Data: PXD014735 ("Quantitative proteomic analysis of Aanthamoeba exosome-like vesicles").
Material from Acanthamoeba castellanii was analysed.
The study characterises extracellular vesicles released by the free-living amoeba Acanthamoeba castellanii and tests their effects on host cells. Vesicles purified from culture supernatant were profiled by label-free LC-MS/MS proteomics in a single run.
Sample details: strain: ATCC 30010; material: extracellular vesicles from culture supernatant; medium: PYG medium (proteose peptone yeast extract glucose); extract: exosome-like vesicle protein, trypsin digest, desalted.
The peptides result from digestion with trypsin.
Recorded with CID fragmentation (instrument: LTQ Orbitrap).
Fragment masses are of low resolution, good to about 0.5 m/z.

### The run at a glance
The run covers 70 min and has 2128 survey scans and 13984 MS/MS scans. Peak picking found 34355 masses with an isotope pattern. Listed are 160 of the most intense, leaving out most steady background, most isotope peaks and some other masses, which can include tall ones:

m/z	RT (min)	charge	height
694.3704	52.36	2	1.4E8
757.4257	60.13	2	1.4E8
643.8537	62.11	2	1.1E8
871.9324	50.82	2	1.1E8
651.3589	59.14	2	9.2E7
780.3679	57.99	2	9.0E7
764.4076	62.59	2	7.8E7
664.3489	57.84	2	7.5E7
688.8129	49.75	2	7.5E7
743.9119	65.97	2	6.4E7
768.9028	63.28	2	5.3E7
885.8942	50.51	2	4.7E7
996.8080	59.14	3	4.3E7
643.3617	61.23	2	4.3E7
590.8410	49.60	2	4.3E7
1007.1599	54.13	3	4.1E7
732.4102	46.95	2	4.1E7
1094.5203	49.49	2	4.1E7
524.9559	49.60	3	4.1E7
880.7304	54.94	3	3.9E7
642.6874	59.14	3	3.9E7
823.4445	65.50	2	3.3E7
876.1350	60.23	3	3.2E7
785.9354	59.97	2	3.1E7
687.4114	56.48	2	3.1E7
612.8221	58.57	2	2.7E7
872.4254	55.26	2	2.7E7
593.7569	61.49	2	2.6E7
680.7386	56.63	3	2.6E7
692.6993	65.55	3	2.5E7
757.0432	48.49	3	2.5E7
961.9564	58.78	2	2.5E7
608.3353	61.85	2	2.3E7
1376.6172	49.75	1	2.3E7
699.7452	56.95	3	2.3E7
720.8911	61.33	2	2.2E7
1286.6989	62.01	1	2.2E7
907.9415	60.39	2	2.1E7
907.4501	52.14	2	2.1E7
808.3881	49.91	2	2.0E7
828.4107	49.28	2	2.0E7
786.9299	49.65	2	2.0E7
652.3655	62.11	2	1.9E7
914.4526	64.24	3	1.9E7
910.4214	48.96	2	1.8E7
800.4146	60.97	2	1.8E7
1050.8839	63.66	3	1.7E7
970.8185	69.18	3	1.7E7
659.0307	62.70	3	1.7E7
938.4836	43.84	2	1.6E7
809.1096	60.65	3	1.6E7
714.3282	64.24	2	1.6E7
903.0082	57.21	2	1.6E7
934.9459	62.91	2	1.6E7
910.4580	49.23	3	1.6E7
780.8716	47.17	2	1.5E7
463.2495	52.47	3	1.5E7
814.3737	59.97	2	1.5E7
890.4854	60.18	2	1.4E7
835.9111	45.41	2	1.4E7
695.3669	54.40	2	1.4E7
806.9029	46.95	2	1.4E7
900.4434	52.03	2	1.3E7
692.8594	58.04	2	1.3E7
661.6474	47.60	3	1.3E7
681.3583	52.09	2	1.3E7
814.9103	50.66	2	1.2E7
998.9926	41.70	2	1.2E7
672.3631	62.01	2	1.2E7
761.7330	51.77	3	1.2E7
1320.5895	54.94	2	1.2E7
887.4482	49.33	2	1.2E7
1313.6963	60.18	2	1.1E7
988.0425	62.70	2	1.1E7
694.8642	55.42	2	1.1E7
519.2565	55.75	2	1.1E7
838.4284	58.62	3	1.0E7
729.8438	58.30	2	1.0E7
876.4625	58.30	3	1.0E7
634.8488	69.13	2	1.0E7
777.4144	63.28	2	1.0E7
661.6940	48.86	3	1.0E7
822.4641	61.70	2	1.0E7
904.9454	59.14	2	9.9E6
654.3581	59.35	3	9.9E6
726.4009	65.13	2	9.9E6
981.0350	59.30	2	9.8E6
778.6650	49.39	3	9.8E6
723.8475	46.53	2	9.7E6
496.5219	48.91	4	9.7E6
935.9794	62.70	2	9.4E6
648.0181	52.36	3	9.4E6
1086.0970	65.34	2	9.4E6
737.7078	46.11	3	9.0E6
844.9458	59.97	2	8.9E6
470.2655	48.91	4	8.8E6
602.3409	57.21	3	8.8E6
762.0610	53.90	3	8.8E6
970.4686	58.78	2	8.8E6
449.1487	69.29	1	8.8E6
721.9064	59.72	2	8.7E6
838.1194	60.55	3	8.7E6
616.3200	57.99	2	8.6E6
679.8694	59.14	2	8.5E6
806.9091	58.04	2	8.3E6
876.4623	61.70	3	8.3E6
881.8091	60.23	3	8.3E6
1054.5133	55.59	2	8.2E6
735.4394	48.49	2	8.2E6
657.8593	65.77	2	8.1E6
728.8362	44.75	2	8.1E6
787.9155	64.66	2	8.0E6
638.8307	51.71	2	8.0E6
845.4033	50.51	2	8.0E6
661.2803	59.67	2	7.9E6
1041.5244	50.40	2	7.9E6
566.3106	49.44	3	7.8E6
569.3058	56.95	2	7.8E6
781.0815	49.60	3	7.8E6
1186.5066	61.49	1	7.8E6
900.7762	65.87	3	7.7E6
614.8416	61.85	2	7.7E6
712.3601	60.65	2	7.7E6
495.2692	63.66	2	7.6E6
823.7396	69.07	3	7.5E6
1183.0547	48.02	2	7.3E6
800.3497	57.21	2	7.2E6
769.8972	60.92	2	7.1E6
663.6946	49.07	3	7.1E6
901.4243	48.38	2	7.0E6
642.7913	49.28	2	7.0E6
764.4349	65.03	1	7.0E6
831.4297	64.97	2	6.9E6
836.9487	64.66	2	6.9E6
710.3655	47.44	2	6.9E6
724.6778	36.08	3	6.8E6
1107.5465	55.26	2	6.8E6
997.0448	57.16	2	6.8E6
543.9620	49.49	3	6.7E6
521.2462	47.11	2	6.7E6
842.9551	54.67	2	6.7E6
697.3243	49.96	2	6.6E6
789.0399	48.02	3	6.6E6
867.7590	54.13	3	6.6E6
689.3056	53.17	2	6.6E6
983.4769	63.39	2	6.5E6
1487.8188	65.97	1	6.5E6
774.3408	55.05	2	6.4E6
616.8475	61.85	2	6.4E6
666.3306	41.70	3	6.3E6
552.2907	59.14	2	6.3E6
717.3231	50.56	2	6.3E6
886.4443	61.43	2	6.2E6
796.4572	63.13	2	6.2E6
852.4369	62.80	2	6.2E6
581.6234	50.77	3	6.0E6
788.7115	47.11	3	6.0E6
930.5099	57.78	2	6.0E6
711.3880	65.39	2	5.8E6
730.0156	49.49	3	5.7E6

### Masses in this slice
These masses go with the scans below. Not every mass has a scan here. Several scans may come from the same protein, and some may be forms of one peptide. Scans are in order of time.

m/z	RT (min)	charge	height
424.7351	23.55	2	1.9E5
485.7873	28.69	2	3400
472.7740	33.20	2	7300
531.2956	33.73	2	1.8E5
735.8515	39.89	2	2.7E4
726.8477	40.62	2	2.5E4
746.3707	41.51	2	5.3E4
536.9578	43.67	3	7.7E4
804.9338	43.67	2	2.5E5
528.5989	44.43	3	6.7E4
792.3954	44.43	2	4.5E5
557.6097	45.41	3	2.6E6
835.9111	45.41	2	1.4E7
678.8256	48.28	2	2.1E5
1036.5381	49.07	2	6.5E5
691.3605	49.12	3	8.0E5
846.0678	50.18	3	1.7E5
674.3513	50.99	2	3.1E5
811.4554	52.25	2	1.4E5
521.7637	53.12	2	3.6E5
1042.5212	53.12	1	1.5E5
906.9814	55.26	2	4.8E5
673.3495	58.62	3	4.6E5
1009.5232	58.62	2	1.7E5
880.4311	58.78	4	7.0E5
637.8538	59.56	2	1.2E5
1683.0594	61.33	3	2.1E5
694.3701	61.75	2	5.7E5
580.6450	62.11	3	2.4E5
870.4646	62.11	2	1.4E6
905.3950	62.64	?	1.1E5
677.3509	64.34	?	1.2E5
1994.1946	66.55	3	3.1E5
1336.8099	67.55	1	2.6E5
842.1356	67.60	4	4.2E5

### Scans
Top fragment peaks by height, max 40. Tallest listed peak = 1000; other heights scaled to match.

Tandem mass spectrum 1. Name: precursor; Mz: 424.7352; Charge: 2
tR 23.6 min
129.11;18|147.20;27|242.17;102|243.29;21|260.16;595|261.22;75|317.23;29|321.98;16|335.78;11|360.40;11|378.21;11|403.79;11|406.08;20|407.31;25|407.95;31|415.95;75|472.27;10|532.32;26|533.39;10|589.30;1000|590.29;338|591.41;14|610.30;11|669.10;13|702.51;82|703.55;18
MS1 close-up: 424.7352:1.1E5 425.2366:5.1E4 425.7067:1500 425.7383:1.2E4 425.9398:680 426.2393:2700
Ions assigned: [(589.30, "b5"), (260.16, "y2"), (590.29, "b5+i"), (242.17, "y2-H2O"), (702.51, "b6"), (415.95, "p-H2O²⁺"), (317.23, "y3"), (147.20, "y1"), (532.32, "b4"), (703.55, "b6+i"), (533.39, "b4+i")]
Call: QM(+15.99)QKGLK (prob. 0.40); alternatively other (prob. 0.60)
Protein: Kelch repeat-containing protein (ACA1_172880, L8HJV9), if the peptide is right

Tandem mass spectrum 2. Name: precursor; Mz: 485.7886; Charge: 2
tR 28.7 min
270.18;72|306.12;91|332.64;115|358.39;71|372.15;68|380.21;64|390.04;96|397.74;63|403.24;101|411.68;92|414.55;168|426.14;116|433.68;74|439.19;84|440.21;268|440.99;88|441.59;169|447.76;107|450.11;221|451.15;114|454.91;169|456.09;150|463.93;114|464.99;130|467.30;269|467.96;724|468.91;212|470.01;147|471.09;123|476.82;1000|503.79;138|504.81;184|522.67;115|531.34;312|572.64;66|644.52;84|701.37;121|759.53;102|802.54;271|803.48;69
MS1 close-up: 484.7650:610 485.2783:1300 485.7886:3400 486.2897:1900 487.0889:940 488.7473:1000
Ions assigned: [(476.82, "p-H2O²⁺"), (531.34, "y5"), (802.54, "y8"), (440.21, "b5"), (701.37, "y7"), (644.52, "y6"), (270.18, "b3"), (803.48, "y8+i")]
Call: PATGLVAVSR (prob. 0.65); alternatively other (prob. 0.35)
Protein: Talin, putative (ACA1_025520, L8GVM5), if the peptide is right

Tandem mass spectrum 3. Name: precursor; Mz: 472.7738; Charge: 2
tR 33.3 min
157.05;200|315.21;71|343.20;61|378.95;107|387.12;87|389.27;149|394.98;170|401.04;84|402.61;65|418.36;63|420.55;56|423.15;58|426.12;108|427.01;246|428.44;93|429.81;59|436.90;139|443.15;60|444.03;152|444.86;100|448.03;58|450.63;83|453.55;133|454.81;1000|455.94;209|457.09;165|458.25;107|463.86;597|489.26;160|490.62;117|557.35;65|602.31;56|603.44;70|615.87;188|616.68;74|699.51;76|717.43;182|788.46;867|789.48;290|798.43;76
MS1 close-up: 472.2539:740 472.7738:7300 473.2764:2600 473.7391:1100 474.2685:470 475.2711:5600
Ions assigned: [(788.46, "y8"), (463.86, "p-H2O²⁺"), (789.48, "y8+i"), (157.05, "b2"), (717.43, "y7"), (394.98, "y8²⁺"), (489.26, "y5"), (798.43, "b9"), (315.21, "a4"), (557.35, "b6"), (343.20, "b4"), (602.31, "y6")]
Call: GVADLTAAVK (prob. 0.99)
Protein: Talin, putative (ACA1_025520, L8GVM5)

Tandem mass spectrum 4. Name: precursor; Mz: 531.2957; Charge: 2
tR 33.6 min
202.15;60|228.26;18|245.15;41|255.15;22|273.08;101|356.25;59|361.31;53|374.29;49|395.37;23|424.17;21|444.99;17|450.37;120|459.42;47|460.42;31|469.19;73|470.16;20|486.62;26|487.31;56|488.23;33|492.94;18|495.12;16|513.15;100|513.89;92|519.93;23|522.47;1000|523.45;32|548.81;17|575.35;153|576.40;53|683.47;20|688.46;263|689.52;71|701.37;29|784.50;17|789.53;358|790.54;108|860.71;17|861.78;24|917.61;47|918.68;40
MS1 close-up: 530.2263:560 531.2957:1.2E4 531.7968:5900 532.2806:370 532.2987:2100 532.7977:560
Ions assigned: [(522.47, "p-H2O²⁺"), (789.53, "y7"), (688.46, "y6"), (575.35, "y5"), (450.37, "y9-H2O²⁺"), (790.54, "y7+i"), (273.08, "b4"), (689.52, "y6+i"), (202.15, "b3"), (356.25, "b5-H2O"), (487.31, "b6"), (576.40, "y5+i"), (361.31, "y3"), (374.29, "b5"), (917.61, "y9"), (245.15, "a4"), (701.37, "b8"), (395.37, "y7²⁺"), (255.15, "b4-H2O"), (683.47, "b8-H2O"), (784.50, "b9-H2O")]
Call: SGGATIDVTLK (prob. 0.99)
Protein: Filamin repeat domain containing protein (ACA1_336130, L8H1N2)

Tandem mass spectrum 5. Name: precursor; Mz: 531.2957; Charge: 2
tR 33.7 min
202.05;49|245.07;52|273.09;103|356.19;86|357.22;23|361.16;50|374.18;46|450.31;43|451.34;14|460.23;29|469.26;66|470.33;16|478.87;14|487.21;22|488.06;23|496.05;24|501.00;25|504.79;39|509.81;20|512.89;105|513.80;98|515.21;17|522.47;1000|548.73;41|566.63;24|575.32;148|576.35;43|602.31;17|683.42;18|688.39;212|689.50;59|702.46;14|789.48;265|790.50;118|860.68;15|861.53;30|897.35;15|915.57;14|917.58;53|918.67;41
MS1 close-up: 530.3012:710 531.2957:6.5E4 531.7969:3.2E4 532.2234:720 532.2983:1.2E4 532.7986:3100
Same precursor as scan 4 and at about the same time. The peaks in common include scan 4's b4, b5, b6, y3, y5, y6, y7 and y9.
Ions assigned: [(522.47, "p-H2O²⁺"), (789.48, "y7"), (688.39, "y6"), (575.32, "y5"), (790.50, "y7+i"), (273.09, "b4"), (356.19, "b5-H2O"), (469.26, "b6-H2O"), (689.50, "y6+i"), (917.58, "y9"), (245.07, "a4"), (361.16, "y3"), (202.05, "b3"), (374.18, "b5"), (450.31, "y9-H2O²⁺"), (576.35, "y5+i"), (460.23, "y4"), (357.22, "b5-H2O+i"), (487.21, "b6"), (602.31, "b7"), (470.33, "b6-H2O+i")]
Call: SGGATIDVTLK (prob. 0.99)
Protein: Filamin repeat domain containing protein (ACA1_336130, L8H1N2)

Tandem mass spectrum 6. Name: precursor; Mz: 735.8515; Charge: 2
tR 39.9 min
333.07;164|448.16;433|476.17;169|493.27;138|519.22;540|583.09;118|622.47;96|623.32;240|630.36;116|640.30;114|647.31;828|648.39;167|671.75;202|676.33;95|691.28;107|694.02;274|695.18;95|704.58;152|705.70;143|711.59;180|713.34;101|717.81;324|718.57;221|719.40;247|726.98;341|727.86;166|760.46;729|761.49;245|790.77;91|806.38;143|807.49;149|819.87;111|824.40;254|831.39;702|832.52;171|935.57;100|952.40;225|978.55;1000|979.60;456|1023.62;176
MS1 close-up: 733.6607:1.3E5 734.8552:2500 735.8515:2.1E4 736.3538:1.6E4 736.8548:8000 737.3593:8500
Ions assigned: [(978.55, "y9"), (647.31, "y6"), (760.46, "y7"), (831.39, "y8"), (519.22, "y5"), (979.60, "y9+i"), (448.16, "y4"), (726.98, "p-H2O²⁺"), (824.40, "b8"), (761.49, "y7+i"), (623.32, "b6-NH3"), (952.40, "b9"), (671.75, "y12²⁺"), (1023.62, "b10"), (832.52, "y8+i"), (476.17, "b5-NH3"), (648.39, "y6+i"), (333.07, "y3"), (807.49, "b8-NH3"), (806.38, "b8-H2O"), (493.27, "b5"), (630.36, "y6-NH3"), (640.30, "b6"), (935.57, "b9-NH3")]
Call: GASNYFALQADTGR (prob. 0.99)
Protein: PQQ enzyme repeat domain containing protein (ACA1_088220, L8GUL7)

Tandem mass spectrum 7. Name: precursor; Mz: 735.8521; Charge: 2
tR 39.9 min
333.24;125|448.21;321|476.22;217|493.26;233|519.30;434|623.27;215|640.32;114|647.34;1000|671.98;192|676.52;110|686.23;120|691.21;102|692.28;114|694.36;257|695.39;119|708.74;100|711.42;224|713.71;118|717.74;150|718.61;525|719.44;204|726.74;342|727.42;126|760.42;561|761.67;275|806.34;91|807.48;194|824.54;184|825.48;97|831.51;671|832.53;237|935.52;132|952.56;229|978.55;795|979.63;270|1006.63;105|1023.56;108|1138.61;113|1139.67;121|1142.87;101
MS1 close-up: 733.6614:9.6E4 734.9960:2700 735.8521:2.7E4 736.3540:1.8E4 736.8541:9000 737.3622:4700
Same precursor as scan 6 and at about the same time. The peaks in common include scan 6's y3, y4, y5, y6, y7, y8, y9 and y12²⁺.
Ions assigned: [(647.34, "y6"), (978.55, "y9"), (831.51, "y8"), (760.42, "y7"), (519.30, "y5"), (726.74, "p-H2O²⁺"), (448.21, "y4"), (979.63, "y9+i"), (694.36, "b7-NH3"), (832.53, "y8+i"), (493.26, "b5"), (952.56, "b9"), (711.42, "b7"), (476.22, "b5-NH3"), (623.27, "b6-NH3"), (807.48, "b8-NH3"), (671.98, "y12²⁺"), (824.54, "b8"), (935.52, "b9-NH3"), (333.24, "y3"), (695.39, "b7-NH3+i"), (640.32, "b6"), (1138.61, "b11"), (1023.56, "b10"), (825.48, "b8+i"), (806.34, "b8-H2O")]
Call: GASNYFALQADTGR (prob. 0.99)
Protein: PQQ enzyme repeat domain containing protein (ACA1_088220, L8GUL7)

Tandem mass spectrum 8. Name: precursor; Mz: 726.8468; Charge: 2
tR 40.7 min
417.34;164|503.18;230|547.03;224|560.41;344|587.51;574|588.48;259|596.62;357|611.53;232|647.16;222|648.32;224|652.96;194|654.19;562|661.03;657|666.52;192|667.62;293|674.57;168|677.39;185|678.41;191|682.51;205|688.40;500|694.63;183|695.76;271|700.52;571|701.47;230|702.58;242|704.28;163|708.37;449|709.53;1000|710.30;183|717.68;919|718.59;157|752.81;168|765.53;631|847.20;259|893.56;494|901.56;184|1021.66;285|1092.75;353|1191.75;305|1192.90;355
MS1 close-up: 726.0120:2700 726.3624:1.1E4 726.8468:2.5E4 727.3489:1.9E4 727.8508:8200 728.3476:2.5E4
Ions assigned: -
Call: no peptide assigned

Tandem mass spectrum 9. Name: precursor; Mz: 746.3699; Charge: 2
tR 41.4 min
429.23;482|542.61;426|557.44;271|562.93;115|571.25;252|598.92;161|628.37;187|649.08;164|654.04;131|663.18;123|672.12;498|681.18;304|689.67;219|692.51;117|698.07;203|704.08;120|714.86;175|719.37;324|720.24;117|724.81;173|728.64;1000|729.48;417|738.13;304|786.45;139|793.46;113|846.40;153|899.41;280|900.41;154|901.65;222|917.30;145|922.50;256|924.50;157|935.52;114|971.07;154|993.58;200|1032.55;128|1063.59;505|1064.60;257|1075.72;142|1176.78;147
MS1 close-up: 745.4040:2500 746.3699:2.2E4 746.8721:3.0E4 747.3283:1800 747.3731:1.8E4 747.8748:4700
Ions assigned: -
Call: no reliable match

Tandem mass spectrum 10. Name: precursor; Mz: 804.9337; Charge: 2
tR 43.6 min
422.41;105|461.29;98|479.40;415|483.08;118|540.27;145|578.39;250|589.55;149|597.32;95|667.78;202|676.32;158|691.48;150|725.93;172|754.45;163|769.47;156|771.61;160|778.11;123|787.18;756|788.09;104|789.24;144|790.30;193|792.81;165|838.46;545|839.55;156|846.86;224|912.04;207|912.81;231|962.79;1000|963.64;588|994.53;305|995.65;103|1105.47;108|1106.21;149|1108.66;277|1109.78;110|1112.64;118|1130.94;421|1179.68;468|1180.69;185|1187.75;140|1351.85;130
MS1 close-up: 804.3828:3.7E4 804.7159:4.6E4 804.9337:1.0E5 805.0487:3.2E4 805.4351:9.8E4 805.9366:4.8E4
Ions assigned: [(838.46, "y8"), (1179.68, "y12"), (1130.94, "b12"), (479.40, "y5"), (994.53, "y10"), (1108.66, "y11"), (578.39, "y6"), (1180.69, "y12+i"), (725.93, "y15²⁺"), (754.45, "b9-NH3"), (771.61, "b9"), (839.55, "y8+i"), (691.48, "y7"), (1187.75, "b13"), (1351.85, "y14"), (1112.64, "b12-H2O"), (1109.78, "y11+i"), (422.41, "y4"), (995.65, "y10+i"), (461.29, "y5-H2O"), (597.32, "b7-H2O")]
Call: SAVTAANGVFLVGSSTK (prob. 0.99)
Protein: PQQ enzyme repeat domain containing protein (ACA1_088220, L8GUL7)

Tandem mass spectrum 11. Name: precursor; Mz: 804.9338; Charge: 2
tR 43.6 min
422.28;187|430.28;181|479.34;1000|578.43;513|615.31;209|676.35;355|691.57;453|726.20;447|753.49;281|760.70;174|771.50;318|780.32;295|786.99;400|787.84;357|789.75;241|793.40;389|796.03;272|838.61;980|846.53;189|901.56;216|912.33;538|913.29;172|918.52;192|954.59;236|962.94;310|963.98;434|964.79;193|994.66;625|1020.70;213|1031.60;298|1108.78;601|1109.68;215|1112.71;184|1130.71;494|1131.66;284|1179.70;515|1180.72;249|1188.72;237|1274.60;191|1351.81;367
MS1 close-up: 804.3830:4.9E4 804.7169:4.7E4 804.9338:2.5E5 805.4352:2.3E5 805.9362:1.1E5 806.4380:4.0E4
The same precursor as scan 10 and at about the same time. Recurring here: that scan's y6, y7, y8, y10, y11, y12, y14 and y15²⁺.
Ions assigned: [(479.34, "y5"), (838.61, "y8"), (994.66, "y10"), (1108.78, "y11"), (1179.70, "y12"), (578.43, "y6"), (1130.71, "b12"), (691.57, "y7"), (726.20, "y15²⁺"), (1351.81, "y14"), (676.35, "y14²⁺"), (771.50, "b9"), (1031.60, "b11"), (1131.66, "b12+i"), (753.49, "b9-H2O"), (796.03, "p-H2O²⁺"), (1180.72, "y12+i"), (901.56, "b10-NH3"), (1109.68, "y11+i"), (615.31, "b7"), (918.52, "b10"), (422.28, "y4"), (1112.71, "b12-H2O"), (430.28, "b5")]
Call: SAVTAANGVFLVGSSTK (prob. 0.99)
Protein: PQQ enzyme repeat domain containing protein (ACA1_088220, L8GUL7)

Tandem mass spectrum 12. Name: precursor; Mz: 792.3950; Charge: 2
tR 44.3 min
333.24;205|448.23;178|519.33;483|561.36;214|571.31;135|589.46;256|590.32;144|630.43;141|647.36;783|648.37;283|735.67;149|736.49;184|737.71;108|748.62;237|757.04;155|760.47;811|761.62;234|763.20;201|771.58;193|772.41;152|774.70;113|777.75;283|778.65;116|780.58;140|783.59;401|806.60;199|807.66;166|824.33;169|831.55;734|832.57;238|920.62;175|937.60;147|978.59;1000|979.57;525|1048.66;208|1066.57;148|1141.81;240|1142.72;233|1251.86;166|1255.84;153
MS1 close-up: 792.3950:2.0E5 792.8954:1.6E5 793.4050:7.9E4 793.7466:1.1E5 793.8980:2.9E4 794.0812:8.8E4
Compared with scan 7, the neutral mass is about 113.09 Da heavier. Shared peaks include scan 7's y3, y4, y5, y6, y7, y8 and y9. Shifted by that mass: scan 7's b7 to 824.33 (b8 here), b8 to 937.60 (b9 here).
Ions assigned: [(978.59, "y9"), (760.47, "y7"), (647.36, "y6"), (831.55, "y8"), (979.57, "y9+i"), (519.33, "y5"), (783.59, "p-H2O²⁺"), (648.37, "y6+i"), (589.46, "b6-NH3"), (832.57, "y8+i"), (761.62, "y7+i"), (1048.66, "b10-NH3"), (333.24, "y3"), (448.23, "y4"), (920.62, "b9-NH3"), (824.33, "b8"), (937.60, "b9"), (630.43, "y6-NH3"), (571.31, "y10²⁺")]
Call: LGASNYFALQADTGR (prob. 0.99)
Protein: PQQ enzyme repeat domain containing protein (ACA1_088220, L8GUL7)

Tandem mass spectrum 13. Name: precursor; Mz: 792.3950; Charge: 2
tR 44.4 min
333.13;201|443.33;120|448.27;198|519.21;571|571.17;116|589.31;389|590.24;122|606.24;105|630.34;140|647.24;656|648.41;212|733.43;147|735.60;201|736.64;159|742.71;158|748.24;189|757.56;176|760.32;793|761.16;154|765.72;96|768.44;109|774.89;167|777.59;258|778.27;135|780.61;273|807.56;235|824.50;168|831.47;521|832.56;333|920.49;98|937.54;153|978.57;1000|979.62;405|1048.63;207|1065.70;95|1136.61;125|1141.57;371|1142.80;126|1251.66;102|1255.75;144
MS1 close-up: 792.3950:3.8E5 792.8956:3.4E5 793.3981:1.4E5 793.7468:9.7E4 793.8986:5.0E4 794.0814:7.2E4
The same precursor as scan 12 and at about the same time. Recurring here: scan 12's b9, y3, y4, y5, y6, y7, y8 and y9.
Ions assigned: [(978.57, "y9"), (760.32, "y7"), (647.24, "y6"), (519.21, "y5"), (831.47, "y8"), (979.62, "y9+i"), (589.31, "b6-NH3"), (1141.57, "y10"), (832.56, "y8+i"), (648.41, "y6+i"), (1048.63, "b10-NH3"), (333.13, "y3"), (448.27, "y4"), (824.50, "b8"), (761.16, "y7+i"), (937.54, "b9"), (1255.75, "y11"), (630.34, "y6-NH3"), (1136.61, "b11"), (590.24, "b6-NH3+i"), (443.33, "b5"), (606.24, "b6"), (1251.66, "b12"), (920.49, "b9-NH3"), (1065.70, "b10")]
Call: LGASNYFALQADTGR (prob. 0.99)
Protein: PQQ enzyme repeat domain containing protein (ACA1_088220, L8GUL7)

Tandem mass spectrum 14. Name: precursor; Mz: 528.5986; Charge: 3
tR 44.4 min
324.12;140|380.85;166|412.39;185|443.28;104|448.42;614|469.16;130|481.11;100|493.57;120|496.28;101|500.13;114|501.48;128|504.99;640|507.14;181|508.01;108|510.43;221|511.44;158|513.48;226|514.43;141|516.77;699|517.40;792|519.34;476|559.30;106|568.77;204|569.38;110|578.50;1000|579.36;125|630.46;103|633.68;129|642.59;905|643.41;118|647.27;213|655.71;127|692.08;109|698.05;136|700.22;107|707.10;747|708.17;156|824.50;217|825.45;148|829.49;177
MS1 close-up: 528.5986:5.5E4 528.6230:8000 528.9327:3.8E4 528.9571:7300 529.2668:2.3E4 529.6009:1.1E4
The same neutral mass as scan 12, in a different charge state and at about the same time. Shared peaks include scan 12's b8, y4, y5 and y6.
Ions assigned: [(448.42, "y4"), (519.34, "y5"), (824.50, "b8"), (647.27, "y6"), (380.85, "y7²⁺"), (825.45, "b8+i"), (443.28, "b5")]
Call: LGASNYFALQADTGR (prob. 0.90)
Protein: PQQ enzyme repeat domain containing protein (ACA1_088220, L8GUL7)

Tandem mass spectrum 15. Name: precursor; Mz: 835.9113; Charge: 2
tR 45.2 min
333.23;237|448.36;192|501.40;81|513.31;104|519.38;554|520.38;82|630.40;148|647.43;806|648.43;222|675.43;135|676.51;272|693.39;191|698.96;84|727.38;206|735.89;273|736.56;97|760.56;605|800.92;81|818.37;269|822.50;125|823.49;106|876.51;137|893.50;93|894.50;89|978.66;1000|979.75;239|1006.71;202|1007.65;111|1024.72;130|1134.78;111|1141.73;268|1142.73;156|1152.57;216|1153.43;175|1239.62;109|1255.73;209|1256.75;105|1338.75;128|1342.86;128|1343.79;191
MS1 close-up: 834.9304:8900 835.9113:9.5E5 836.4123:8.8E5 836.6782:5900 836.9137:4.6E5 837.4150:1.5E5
Relative to scan 12, this peptide measures about 87.03 Da heavier. Shared peaks include that scan's y3, y4, y5, y6, y7 and y9. Moved by the same mass: that scan's b9 to 1024.72 (b10 here).
Ions assigned: [(978.66, "y9"), (647.43, "y6"), (760.56, "y7"), (519.38, "y5"), (735.89, "y14²⁺"), (676.51, "b7-NH3"), (1141.73, "y10"), (979.75, "y9+i"), (333.23, "y3"), (648.43, "y6+i"), (1152.57, "b11"), (1255.73, "y11"), (1006.71, "b10-H2O"), (448.36, "y4"), (693.39, "b7"), (1153.43, "b11+i"), (1142.73, "y10+i"), (630.40, "y6-NH3"), (675.43, "b7-H2O"), (1024.72, "b10"), (1338.75, "b13"), (1342.86, "y12"), (822.50, "b8-H2O"), (1256.75, "y11+i"), (513.31, "b6-NH3"), (893.50, "b9-H2O"), (520.38, "y5+i"), (501.40, "y5-H2O")]
Call: SLGASNYFALQADTGR (prob. 0.99)
Protein: PQQ enzyme repeat domain containing protein (ACA1_088220, L8GUL7)

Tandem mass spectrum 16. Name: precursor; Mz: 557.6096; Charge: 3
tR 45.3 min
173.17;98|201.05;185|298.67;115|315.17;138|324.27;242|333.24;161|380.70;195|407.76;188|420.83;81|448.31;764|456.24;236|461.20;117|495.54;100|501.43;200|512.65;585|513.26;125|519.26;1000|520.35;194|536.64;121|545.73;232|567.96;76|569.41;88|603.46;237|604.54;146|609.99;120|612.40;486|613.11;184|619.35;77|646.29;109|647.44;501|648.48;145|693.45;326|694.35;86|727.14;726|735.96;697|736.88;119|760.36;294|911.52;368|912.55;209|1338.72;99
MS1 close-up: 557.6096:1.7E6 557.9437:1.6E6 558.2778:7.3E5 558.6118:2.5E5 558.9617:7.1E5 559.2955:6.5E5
Same neutral mass as scan 15, in a different charge state and at about the same time. Shared peaks include that scan's b7, b13, y3, y4, y5, y6, y7 and y14²⁺.
Ions assigned: [(519.26, "y5"), (448.31, "y4"), (727.14, "y14-H2O²⁺"), (735.96, "y14²⁺"), (512.65, "b10²⁺"), (647.44, "y6"), (612.40, "b12²⁺"), (911.52, "b9"), (693.45, "b7"), (760.36, "y7"), (324.27, "y6²⁺"), (603.46, "b12-H2O²⁺"), (456.24, "b9²⁺"), (912.55, "b9+i"), (501.43, "y5-H2O"), (380.70, "y7²⁺"), (520.35, "y5+i"), (201.05, "b2"), (333.24, "y3"), (648.48, "y6+i"), (315.17, "y3-H2O"), (1338.72, "b13"), (173.17, "a2"), (694.35, "b7+i"), (420.83, "b8²⁺"), (619.35, "y11-H2O²⁺"), (567.96, "b11-H2O²⁺")]
Call: SLGASNYFALQADTGR (prob. 0.90)
Protein: PQQ enzyme repeat domain containing protein (ACA1_088220, L8GUL7)

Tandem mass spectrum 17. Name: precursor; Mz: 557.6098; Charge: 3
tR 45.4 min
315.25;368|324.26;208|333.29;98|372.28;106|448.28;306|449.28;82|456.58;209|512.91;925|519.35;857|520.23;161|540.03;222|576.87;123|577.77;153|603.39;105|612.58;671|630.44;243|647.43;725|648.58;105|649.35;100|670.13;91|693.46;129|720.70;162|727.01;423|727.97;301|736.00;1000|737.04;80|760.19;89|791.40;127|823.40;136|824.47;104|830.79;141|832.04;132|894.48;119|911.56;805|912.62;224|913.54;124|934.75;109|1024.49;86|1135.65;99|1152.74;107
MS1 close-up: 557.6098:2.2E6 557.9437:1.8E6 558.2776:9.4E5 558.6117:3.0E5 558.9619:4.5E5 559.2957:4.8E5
The same neutral mass as scan 15, in a different charge state and at about the same time. Recurring here: scan 15's b7, b10, b11, y3, y4, y5, y6 and y14²⁺.
Ions assigned: [(736.00, "y14²⁺"), (512.91, "b10²⁺"), (519.35, "y5"), (911.56, "b9"), (647.43, "y6"), (612.58, "b12²⁺"), (727.01, "y14-H2O²⁺"), (315.25, "y3-H2O"), (448.28, "y4"), (630.44, "y6-NH3"), (912.62, "b9+i"), (456.58, "b9²⁺"), (324.26, "y6²⁺"), (720.70, "b14²⁺"), (520.23, "y5+i"), (693.46, "b7"), (576.87, "b11²⁺"), (894.48, "b9-NH3"), (1152.74, "b11"), (603.39, "b12-H2O²⁺"), (648.58, "y6+i"), (1135.65, "b11-NH3"), (333.29, "y3"), (670.13, "b13²⁺"), (1024.49, "b10"), (449.28, "y4+i")]
Call: SLGASNYFALQADTGR (prob. 0.90)
Protein: PQQ enzyme repeat domain containing protein (ACA1_088220, L8GUL7)

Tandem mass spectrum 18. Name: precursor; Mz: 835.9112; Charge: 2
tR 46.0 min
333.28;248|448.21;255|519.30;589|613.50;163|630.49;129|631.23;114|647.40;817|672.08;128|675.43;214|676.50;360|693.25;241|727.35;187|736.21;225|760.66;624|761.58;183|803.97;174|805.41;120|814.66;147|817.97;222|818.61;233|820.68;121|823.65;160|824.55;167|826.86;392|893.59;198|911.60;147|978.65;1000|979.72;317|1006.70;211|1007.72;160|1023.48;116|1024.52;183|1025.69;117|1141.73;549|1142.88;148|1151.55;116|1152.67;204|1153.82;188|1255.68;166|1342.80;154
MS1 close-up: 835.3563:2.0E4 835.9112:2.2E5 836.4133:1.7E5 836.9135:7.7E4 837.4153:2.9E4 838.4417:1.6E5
The same precursor as scan 15. Shared peaks include that scan's y5, y6, y7, y9, y10, y11, y12 and y14²⁺.
Ions assigned: [(978.65, "y9"), (647.40, "y6"), (760.66, "y7"), (519.30, "y5"), (1141.73, "y10"), (826.86, "p-H2O²⁺"), (676.50, "b7-NH3"), (979.72, "y9+i"), (448.21, "y4"), (333.28, "y3"), (693.25, "b7"), (736.21, "y14²⁺"), (675.43, "b7-H2O"), (1006.70, "b10-H2O"), (1152.67, "b11"), (893.59, "b9-H2O"), (1153.82, "b11+i"), (761.58, "y7+i"), (1024.52, "b10"), (1255.68, "y11"), (1007.72, "b10-H2O+i"), (1342.80, "y12"), (1142.88, "y10+i"), (911.60, "b9"), (630.49, "y6-NH3"), (672.08, "y12²⁺"), (1025.69, "b10+i")]
Call: SLGASNYFALQADTGR (prob. 0.99)
Protein: PQQ enzyme repeat domain containing protein (ACA1_088220, L8GUL7)

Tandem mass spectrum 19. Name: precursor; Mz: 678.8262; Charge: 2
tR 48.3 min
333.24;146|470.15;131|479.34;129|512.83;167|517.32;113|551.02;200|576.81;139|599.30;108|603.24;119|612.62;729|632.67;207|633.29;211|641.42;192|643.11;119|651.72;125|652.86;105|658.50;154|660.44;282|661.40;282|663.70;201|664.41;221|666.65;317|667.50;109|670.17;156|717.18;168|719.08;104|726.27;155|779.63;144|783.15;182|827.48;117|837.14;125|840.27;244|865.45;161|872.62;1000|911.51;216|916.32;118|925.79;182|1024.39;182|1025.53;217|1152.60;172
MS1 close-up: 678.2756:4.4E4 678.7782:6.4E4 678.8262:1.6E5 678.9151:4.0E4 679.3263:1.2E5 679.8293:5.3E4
Relative to scan 17, the neutral mass is about 314.17 Da lighter. Recurring here: scan 17's b9 and b11. Moved by the same mass: scan 17's y6 to 333.24 (y3 here).
Ions assigned: [(664.41, "y6"), (911.51, "b9"), (1152.60, "b11"), (333.24, "y3"), (827.48, "y7"), (517.32, "y5")]
Call: SLGASNYFALQAD (prob. 0.99)
Protein: PQQ enzyme repeat domain containing protein (ACA1_088220, L8GUL7)

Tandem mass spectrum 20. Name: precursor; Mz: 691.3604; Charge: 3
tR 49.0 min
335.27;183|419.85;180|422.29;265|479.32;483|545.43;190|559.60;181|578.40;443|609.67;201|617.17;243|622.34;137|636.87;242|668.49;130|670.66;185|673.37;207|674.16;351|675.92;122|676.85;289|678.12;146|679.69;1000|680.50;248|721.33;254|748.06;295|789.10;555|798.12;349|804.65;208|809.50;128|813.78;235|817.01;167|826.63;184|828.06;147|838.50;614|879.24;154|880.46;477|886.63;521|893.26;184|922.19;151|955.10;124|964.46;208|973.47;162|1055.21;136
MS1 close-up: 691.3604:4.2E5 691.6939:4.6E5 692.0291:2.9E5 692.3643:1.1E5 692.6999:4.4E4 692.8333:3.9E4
Against scan 11, the neutral mass is about 463.21 Da heavier. Shared peaks include scan 11's y4, y5, y6, y8 and y14²⁺.
Ions assigned: [(838.50, "y8"), (886.63, "y18²⁺"), (479.32, "y5"), (578.40, "y6"), (748.06, "b16²⁺"), (676.85, "y14²⁺"), (422.29, "y4"), (721.33, "b8"), (964.46, "b11"), (673.37, "y7-H2O"), (335.27, "y3"), (419.85, "y8²⁺"), (817.01, "b18-H2O²⁺"), (922.19, "y19²⁺"), (622.34, "b7")]
Call: GATAYSAVTAANGVFLVGSSTK (prob. 0.99)
Protein: PQQ enzyme repeat domain containing protein (ACA1_088220, L8GUL7)

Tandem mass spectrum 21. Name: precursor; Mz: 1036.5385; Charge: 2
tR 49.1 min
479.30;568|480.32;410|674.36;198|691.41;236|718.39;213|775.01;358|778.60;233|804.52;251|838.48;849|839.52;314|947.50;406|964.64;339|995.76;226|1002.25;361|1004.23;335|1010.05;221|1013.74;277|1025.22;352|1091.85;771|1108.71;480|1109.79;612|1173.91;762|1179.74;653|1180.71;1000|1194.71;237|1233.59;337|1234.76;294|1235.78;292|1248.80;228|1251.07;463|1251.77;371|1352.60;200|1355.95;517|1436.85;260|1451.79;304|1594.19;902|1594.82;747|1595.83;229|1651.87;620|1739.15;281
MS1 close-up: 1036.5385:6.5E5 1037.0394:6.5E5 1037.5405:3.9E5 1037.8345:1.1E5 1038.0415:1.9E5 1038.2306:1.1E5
The same neutral mass as scan 20, at another charge and at about the same time. Recurring here: scan 20's b11, y5 and y8.
Ions assigned: [(1594.19, "b17"), (838.48, "y8"), (1179.74, "y12"), (479.30, "y5"), (1108.71, "y11"), (1251.07, "y13"), (964.64, "b11"), (839.52, "y8+i"), (804.52, "b9-H2O"), (691.41, "y7"), (674.36, "y7-NH3")]
Call: GATAYSAVTAANGVFLVGSSTK (prob. 0.90)
Protein: PQQ enzyme repeat domain containing protein (ACA1_088220, L8GUL7)

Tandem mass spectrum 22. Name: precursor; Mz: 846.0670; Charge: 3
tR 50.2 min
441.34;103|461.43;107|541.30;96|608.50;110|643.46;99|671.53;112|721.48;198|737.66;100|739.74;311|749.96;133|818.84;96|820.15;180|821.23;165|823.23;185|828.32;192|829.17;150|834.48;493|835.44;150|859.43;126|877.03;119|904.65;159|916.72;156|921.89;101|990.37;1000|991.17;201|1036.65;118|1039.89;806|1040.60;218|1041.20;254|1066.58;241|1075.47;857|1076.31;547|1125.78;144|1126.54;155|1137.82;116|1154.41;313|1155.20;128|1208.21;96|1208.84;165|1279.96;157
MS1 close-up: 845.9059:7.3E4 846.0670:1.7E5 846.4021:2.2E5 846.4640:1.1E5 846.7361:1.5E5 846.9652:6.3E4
Ions assigned: [(990.37, "y18²⁺"), (1075.47, "y20²⁺"), (1039.89, "y19²⁺"), (1154.41, "y22²⁺"), (1040.60, "b20²⁺"), (721.48, "y13²⁺"), (904.65, "y8"), (916.72, "y17²⁺"), (1125.78, "y21²⁺"), (749.96, "y14²⁺"), (541.30, "b6-NH3")]
Call: NDGTAVFDFAGTGHEIYGNLNAPR (prob. 0.90)
Protein: 5oxoprolinase (ACA1_257980, L8GF06)

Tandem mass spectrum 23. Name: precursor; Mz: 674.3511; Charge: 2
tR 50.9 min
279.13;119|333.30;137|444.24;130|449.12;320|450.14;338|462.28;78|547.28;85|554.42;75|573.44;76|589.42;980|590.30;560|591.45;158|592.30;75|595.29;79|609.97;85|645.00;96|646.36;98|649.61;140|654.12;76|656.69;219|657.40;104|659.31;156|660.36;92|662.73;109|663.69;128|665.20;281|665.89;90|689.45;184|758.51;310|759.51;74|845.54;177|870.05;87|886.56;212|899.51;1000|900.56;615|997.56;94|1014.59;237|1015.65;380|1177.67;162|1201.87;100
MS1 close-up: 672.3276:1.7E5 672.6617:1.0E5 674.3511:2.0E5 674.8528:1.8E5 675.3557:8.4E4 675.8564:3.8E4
Ions assigned: [(899.51, "y7"), (589.42, "y9²⁺"), (900.56, "y7+i"), (1015.65, "b9"), (450.14, "y7²⁺"), (449.12, "b4"), (758.51, "b7"), (1014.59, "y8"), (886.56, "b8"), (689.45, "y5"), (1177.67, "y9"), (659.31, "b6"), (333.30, "y2"), (444.24, "y3-H2O"), (997.56, "b9-H2O or y8-NH3"), (462.28, "y3"), (573.44, "y4-NH3"), (759.51, "b7+i")]
Call: GLYDPLVQEWK (prob. 0.99)
Protein: Talin, putative (ACA1_025520, L8GVM5)

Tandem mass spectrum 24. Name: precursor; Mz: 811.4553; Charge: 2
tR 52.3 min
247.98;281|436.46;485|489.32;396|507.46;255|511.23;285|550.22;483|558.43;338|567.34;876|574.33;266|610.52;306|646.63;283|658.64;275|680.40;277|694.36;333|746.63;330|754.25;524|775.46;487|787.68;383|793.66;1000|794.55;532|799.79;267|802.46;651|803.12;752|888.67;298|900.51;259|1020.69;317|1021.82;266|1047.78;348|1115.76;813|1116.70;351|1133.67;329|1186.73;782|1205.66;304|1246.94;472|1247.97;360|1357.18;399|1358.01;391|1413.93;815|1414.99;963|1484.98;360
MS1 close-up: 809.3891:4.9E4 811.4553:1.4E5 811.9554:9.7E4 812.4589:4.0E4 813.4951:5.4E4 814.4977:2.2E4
Ions assigned: [(1413.93, "y15"), (1115.76, "y11"), (1186.73, "y12"), (802.46, "p-H2O²⁺"), (436.46, "b5"), (1246.94, "b13"), (1357.18, "y14"), (489.32, "y5"), (1358.01, "y14+i"), (787.68, "y8"), (1247.97, "b13+i"), (1484.98, "y16"), (1116.70, "y11+i"), (558.43, "y11²⁺"), (1133.67, "b12"), (1020.69, "b11"), (888.67, "b10-H2O"), (511.23, "b11²⁺"), (658.64, "b14-H2O²⁺"), (900.51, "y9"), (507.46, "b6")]
Call: HAGGLATNLANLISAAK (prob. 0.99)
Protein: Talin, putative (ACA1_025520, L8GVM5)

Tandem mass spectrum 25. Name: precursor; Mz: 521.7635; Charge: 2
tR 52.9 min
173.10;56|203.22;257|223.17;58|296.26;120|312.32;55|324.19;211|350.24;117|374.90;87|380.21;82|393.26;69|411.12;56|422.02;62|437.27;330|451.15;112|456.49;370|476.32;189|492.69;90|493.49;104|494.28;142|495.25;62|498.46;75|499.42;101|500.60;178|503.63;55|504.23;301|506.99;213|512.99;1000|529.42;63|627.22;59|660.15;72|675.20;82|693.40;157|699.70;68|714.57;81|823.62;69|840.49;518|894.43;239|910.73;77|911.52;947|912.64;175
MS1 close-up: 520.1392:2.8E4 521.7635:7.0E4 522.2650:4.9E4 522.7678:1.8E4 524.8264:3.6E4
Compared with scan 19, the neutral mass is about 314.13 Da lighter. Shared peaks include that scan's b9. Shifted by that mass: that scan's y5 to 203.22 (y2 here), y6 to 350.24 (y3 here).
Ions assigned: [(512.99, "p-H2O²⁺"), (911.52, "b9"), (840.49, "b8"), (203.22, "y2"), (894.43, "b9-NH3"), (912.64, "b9+i"), (693.40, "b7"), (350.24, "y3"), (714.57, "y6"), (173.10, "a2"), (312.32, "b4-NH3")]
Call: SLGASNYFAL (prob. 0.99)
Protein: PQQ enzyme repeat domain containing protein (ACA1_088220, L8GUL7)

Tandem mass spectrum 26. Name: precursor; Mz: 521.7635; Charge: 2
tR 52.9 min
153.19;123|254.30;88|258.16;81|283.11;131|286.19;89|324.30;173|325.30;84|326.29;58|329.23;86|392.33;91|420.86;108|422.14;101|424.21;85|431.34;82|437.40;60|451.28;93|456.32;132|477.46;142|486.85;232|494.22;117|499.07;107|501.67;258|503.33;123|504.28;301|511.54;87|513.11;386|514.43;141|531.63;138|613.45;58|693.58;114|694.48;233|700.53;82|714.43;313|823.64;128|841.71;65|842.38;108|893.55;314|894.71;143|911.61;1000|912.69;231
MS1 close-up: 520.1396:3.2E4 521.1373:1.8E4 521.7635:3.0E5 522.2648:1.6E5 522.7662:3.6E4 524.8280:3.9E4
Same precursor as scan 25 and at about the same time. The peaks in common include scan 25's b7, b9 and y6.
Ions assigned: [(911.61, "b9"), (513.11, "p-H2O²⁺"), (893.55, "b9-H2O"), (714.43, "y6"), (912.69, "b9+i"), (894.71, "b9-H2O+i"), (693.58, "b7"), (842.38, "y8"), (329.23, "b4"), (258.16, "b3")]
Call: SLGASNYFAL (prob. 0.99)
Protein: PQQ enzyme repeat domain containing protein (ACA1_088220, L8GUL7)

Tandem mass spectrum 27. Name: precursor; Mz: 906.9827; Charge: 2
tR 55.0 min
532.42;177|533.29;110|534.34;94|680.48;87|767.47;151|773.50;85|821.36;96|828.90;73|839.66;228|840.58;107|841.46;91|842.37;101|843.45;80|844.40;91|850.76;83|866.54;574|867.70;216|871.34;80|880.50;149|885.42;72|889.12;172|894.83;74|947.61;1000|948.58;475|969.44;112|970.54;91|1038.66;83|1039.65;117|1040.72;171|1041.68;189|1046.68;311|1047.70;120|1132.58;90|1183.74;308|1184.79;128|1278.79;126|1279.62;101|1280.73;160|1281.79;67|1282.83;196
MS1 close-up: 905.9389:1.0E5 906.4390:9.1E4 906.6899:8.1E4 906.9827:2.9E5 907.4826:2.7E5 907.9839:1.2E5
Ions assigned: [(1040.72, "y9"), (842.37, "y15²⁺"), (773.50, "b7"), (1038.66, "b10-H2O")]
Call: EWGTSVLGLLPAEERR (prob. 0.60); alternatively other (prob. 0.40)
Protein: E3 ubiquitin-protein ligase (ACA1_066580, L8GP23), if the peptide is right

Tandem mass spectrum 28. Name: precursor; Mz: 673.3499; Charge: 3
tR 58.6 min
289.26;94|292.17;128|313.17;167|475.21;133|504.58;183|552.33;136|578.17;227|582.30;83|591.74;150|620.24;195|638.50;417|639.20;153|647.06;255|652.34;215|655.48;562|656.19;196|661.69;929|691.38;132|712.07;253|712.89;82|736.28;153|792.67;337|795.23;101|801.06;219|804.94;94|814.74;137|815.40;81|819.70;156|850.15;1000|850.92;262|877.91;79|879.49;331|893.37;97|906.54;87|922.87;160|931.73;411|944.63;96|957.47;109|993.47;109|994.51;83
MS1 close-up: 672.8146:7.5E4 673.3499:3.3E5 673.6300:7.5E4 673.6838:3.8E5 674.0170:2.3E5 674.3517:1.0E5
Ions assigned: [(850.15, "b16²⁺"), (655.48, "b13-H2O²⁺"), (792.67, "y7"), (879.49, "y8"), (712.07, "b14-H2O²⁺"), (578.17, "y5"), (801.06, "b15²⁺"), (922.87, "b18²⁺"), (691.38, "y6"), (993.47, "y9"), (994.51, "y9+i")]
Call: AATEALQQLVNSTLC(+57.02)VGSR (prob. 0.90)
Protein: Talin, putative (ACA1_025520, L8GVM5)

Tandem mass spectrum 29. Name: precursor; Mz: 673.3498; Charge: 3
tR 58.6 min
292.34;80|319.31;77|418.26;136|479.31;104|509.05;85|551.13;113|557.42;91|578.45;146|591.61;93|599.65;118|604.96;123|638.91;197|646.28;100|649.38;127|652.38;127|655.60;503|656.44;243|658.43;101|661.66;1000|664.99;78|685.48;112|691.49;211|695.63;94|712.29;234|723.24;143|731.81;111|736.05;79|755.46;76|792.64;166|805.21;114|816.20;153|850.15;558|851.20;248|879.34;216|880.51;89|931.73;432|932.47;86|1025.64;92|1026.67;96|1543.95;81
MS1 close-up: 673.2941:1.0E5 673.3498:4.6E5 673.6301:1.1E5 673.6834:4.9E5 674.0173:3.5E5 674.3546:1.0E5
Same precursor as scan 28 and at about the same time. The peaks in common include that scan's b16²⁺, y5, y6 and y7.
Ions assigned: [(850.15, "b16²⁺"), (655.60, "b13-H2O²⁺"), (712.29, "b14-H2O²⁺"), (691.49, "y6"), (792.64, "y7"), (578.45, "y5"), (418.26, "y4"), (604.96, "b12-H2O²⁺"), (685.48, "b7"), (731.81, "y13²⁺"), (658.43, "y12-H2O²⁺"), (1025.64, "b10"), (557.42, "b6"), (319.31, "y3")]
Call: AATEALQQLVNSTLC(+57.02)VGSR (prob. 0.99)
Protein: Talin, putative (ACA1_025520, L8GVM5)

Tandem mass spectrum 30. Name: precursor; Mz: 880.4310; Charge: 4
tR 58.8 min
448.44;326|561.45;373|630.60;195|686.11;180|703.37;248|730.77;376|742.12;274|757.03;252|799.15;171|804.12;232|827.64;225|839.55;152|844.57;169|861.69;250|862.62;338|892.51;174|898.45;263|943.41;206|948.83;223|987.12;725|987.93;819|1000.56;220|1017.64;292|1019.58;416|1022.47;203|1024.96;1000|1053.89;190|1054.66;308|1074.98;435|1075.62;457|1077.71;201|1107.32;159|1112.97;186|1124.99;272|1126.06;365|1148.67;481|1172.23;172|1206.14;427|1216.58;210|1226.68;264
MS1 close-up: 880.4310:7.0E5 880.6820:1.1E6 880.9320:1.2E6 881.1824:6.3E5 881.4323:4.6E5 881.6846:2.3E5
Ions assigned: -
Call: not identified

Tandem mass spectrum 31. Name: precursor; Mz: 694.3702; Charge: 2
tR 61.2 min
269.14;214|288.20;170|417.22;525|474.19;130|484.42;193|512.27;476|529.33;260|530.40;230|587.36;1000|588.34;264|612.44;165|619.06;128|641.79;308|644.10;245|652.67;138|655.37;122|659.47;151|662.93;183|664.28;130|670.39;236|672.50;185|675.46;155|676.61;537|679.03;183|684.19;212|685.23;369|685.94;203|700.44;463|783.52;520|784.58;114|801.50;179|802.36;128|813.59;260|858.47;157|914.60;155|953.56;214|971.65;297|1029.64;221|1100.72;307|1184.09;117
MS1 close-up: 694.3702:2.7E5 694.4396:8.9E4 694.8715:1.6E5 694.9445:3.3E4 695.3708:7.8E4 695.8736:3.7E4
Ions assigned: -
Call: no confident match

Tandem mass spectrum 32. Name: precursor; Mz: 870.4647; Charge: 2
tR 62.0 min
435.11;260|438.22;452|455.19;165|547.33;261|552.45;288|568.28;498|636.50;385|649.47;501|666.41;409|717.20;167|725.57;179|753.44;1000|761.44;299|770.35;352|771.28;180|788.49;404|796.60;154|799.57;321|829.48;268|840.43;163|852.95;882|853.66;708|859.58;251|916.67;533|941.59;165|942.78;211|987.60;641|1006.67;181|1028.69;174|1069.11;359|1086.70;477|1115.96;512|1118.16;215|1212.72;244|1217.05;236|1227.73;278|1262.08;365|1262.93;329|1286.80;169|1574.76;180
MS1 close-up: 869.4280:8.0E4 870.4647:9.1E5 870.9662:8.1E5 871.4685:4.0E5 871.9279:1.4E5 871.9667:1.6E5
Ions assigned: [(753.44, "b8"), (987.60, "y9"), (1086.70, "y10"), (636.50, "b7-H2O"), (799.57, "y7"), (1574.76, "b16"), (725.57, "a8"), (1028.69, "b11"), (1286.80, "y12"), (941.59, "b10"), (840.43, "b9")]
Call: ALPATSIVSTSGLVNYF (prob. 0.90)
Protein: Carboxylic ester hydrolase (ACA1_208840, L8GZN3)

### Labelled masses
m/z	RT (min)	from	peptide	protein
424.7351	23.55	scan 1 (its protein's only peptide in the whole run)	QM(+15.99)QKGLK (only a guess)	Kelch repeat-containing protein (L8HJV9), if the peptide is right (rests on one peptide)
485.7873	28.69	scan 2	PATGLVAVSR (uncertain)	Talin, putative (L8GVM5), if the peptide is right
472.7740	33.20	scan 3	GVADLTAAVK	Talin, putative (L8GVM5)
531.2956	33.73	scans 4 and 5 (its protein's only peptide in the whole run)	SGGATIDVTLK	Filamin repeat domain containing protein (L8H1N2) (rests on one peptide)
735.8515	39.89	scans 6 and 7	GASNYFALQADTGR	PQQ enzyme repeat domain containing protein (L8GUL7)
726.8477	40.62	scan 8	unassigned	-
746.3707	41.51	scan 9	unassigned	-
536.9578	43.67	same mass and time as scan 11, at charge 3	SAVTAANGVFLVGSSTK	PQQ enzyme repeat domain containing protein (L8GUL7)
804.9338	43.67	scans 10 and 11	SAVTAANGVFLVGSSTK	PQQ enzyme repeat domain containing protein (L8GUL7)
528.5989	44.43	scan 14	LGASNYFALQADTGR	PQQ enzyme repeat domain containing protein (L8GUL7)
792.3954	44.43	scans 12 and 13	LGASNYFALQADTGR	PQQ enzyme repeat domain containing protein (L8GUL7)
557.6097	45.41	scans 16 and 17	SLGASNYFALQADTGR	PQQ enzyme repeat domain containing protein (L8GUL7)
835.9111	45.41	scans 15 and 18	SLGASNYFALQADTGR	PQQ enzyme repeat domain containing protein (L8GUL7)
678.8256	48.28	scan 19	SLGASNYFALQAD	PQQ enzyme repeat domain containing protein (L8GUL7)
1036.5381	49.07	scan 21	GATAYSAVTAANGVFLVGSSTK	PQQ enzyme repeat domain containing protein (L8GUL7)
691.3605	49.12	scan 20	GATAYSAVTAANGVFLVGSSTK	PQQ enzyme repeat domain containing protein (L8GUL7)
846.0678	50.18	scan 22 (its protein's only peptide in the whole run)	NDGTAVFDFAGTGHEIYGNLNAPR	5oxoprolinase (L8GF06) (rests on one peptide)
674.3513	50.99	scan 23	GLYDPLVQEWK	Talin, putative (L8GVM5)
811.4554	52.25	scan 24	HAGGLATNLANLISAAK	Talin, putative (L8GVM5)
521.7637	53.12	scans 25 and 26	SLGASNYFAL	PQQ enzyme repeat domain containing protein (L8GUL7)
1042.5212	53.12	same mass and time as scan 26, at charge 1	SLGASNYFAL	PQQ enzyme repeat domain containing protein (L8GUL7)
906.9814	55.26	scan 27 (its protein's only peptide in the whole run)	EWGTSVLGLLPAEERR (uncertain)	E3 ubiquitin-protein ligase (L8GP23), if the peptide is right (rests on one peptide)
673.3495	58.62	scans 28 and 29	AATEALQQLVNSTLC(+57.02)VGSR	Talin, putative (L8GVM5)
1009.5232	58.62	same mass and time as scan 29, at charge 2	AATEALQQLVNSTLC(+57.02)VGSR	Talin, putative (L8GVM5)
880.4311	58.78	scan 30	unassigned	-
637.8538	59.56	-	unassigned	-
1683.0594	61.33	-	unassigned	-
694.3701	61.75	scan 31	unassigned	-
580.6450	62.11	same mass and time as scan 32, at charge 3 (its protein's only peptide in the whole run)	ALPATSIVSTSGLVNYF	Carboxylic ester hydrolase (L8GZN3) (rests on one peptide)
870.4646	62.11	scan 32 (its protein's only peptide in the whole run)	ALPATSIVSTSGLVNYF	Carboxylic ester hydrolase (L8GZN3) (rests on one peptide)
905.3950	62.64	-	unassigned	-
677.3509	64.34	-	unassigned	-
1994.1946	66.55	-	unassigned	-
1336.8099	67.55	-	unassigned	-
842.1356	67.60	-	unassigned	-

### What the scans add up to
- Scans 3, 23, 24, 28 and 29: 4 peptides of Talin, putative (ACA1_025520, L8GVM5). These scans cover residues 270-280, 536-552, 732-750 and 818-827 of its 1128 residues. Scan 2 may belong here too.
- Scans 6, 7, 10, 11, 12, 13, 14, 15, 16, 17, 18, 19, 20, 21, 25 and 26: 7 peptides of PQQ enzyme repeat domain containing protein (ACA1_088220, L8GUL7). These scans cover residues 472-509 of its 555 residues.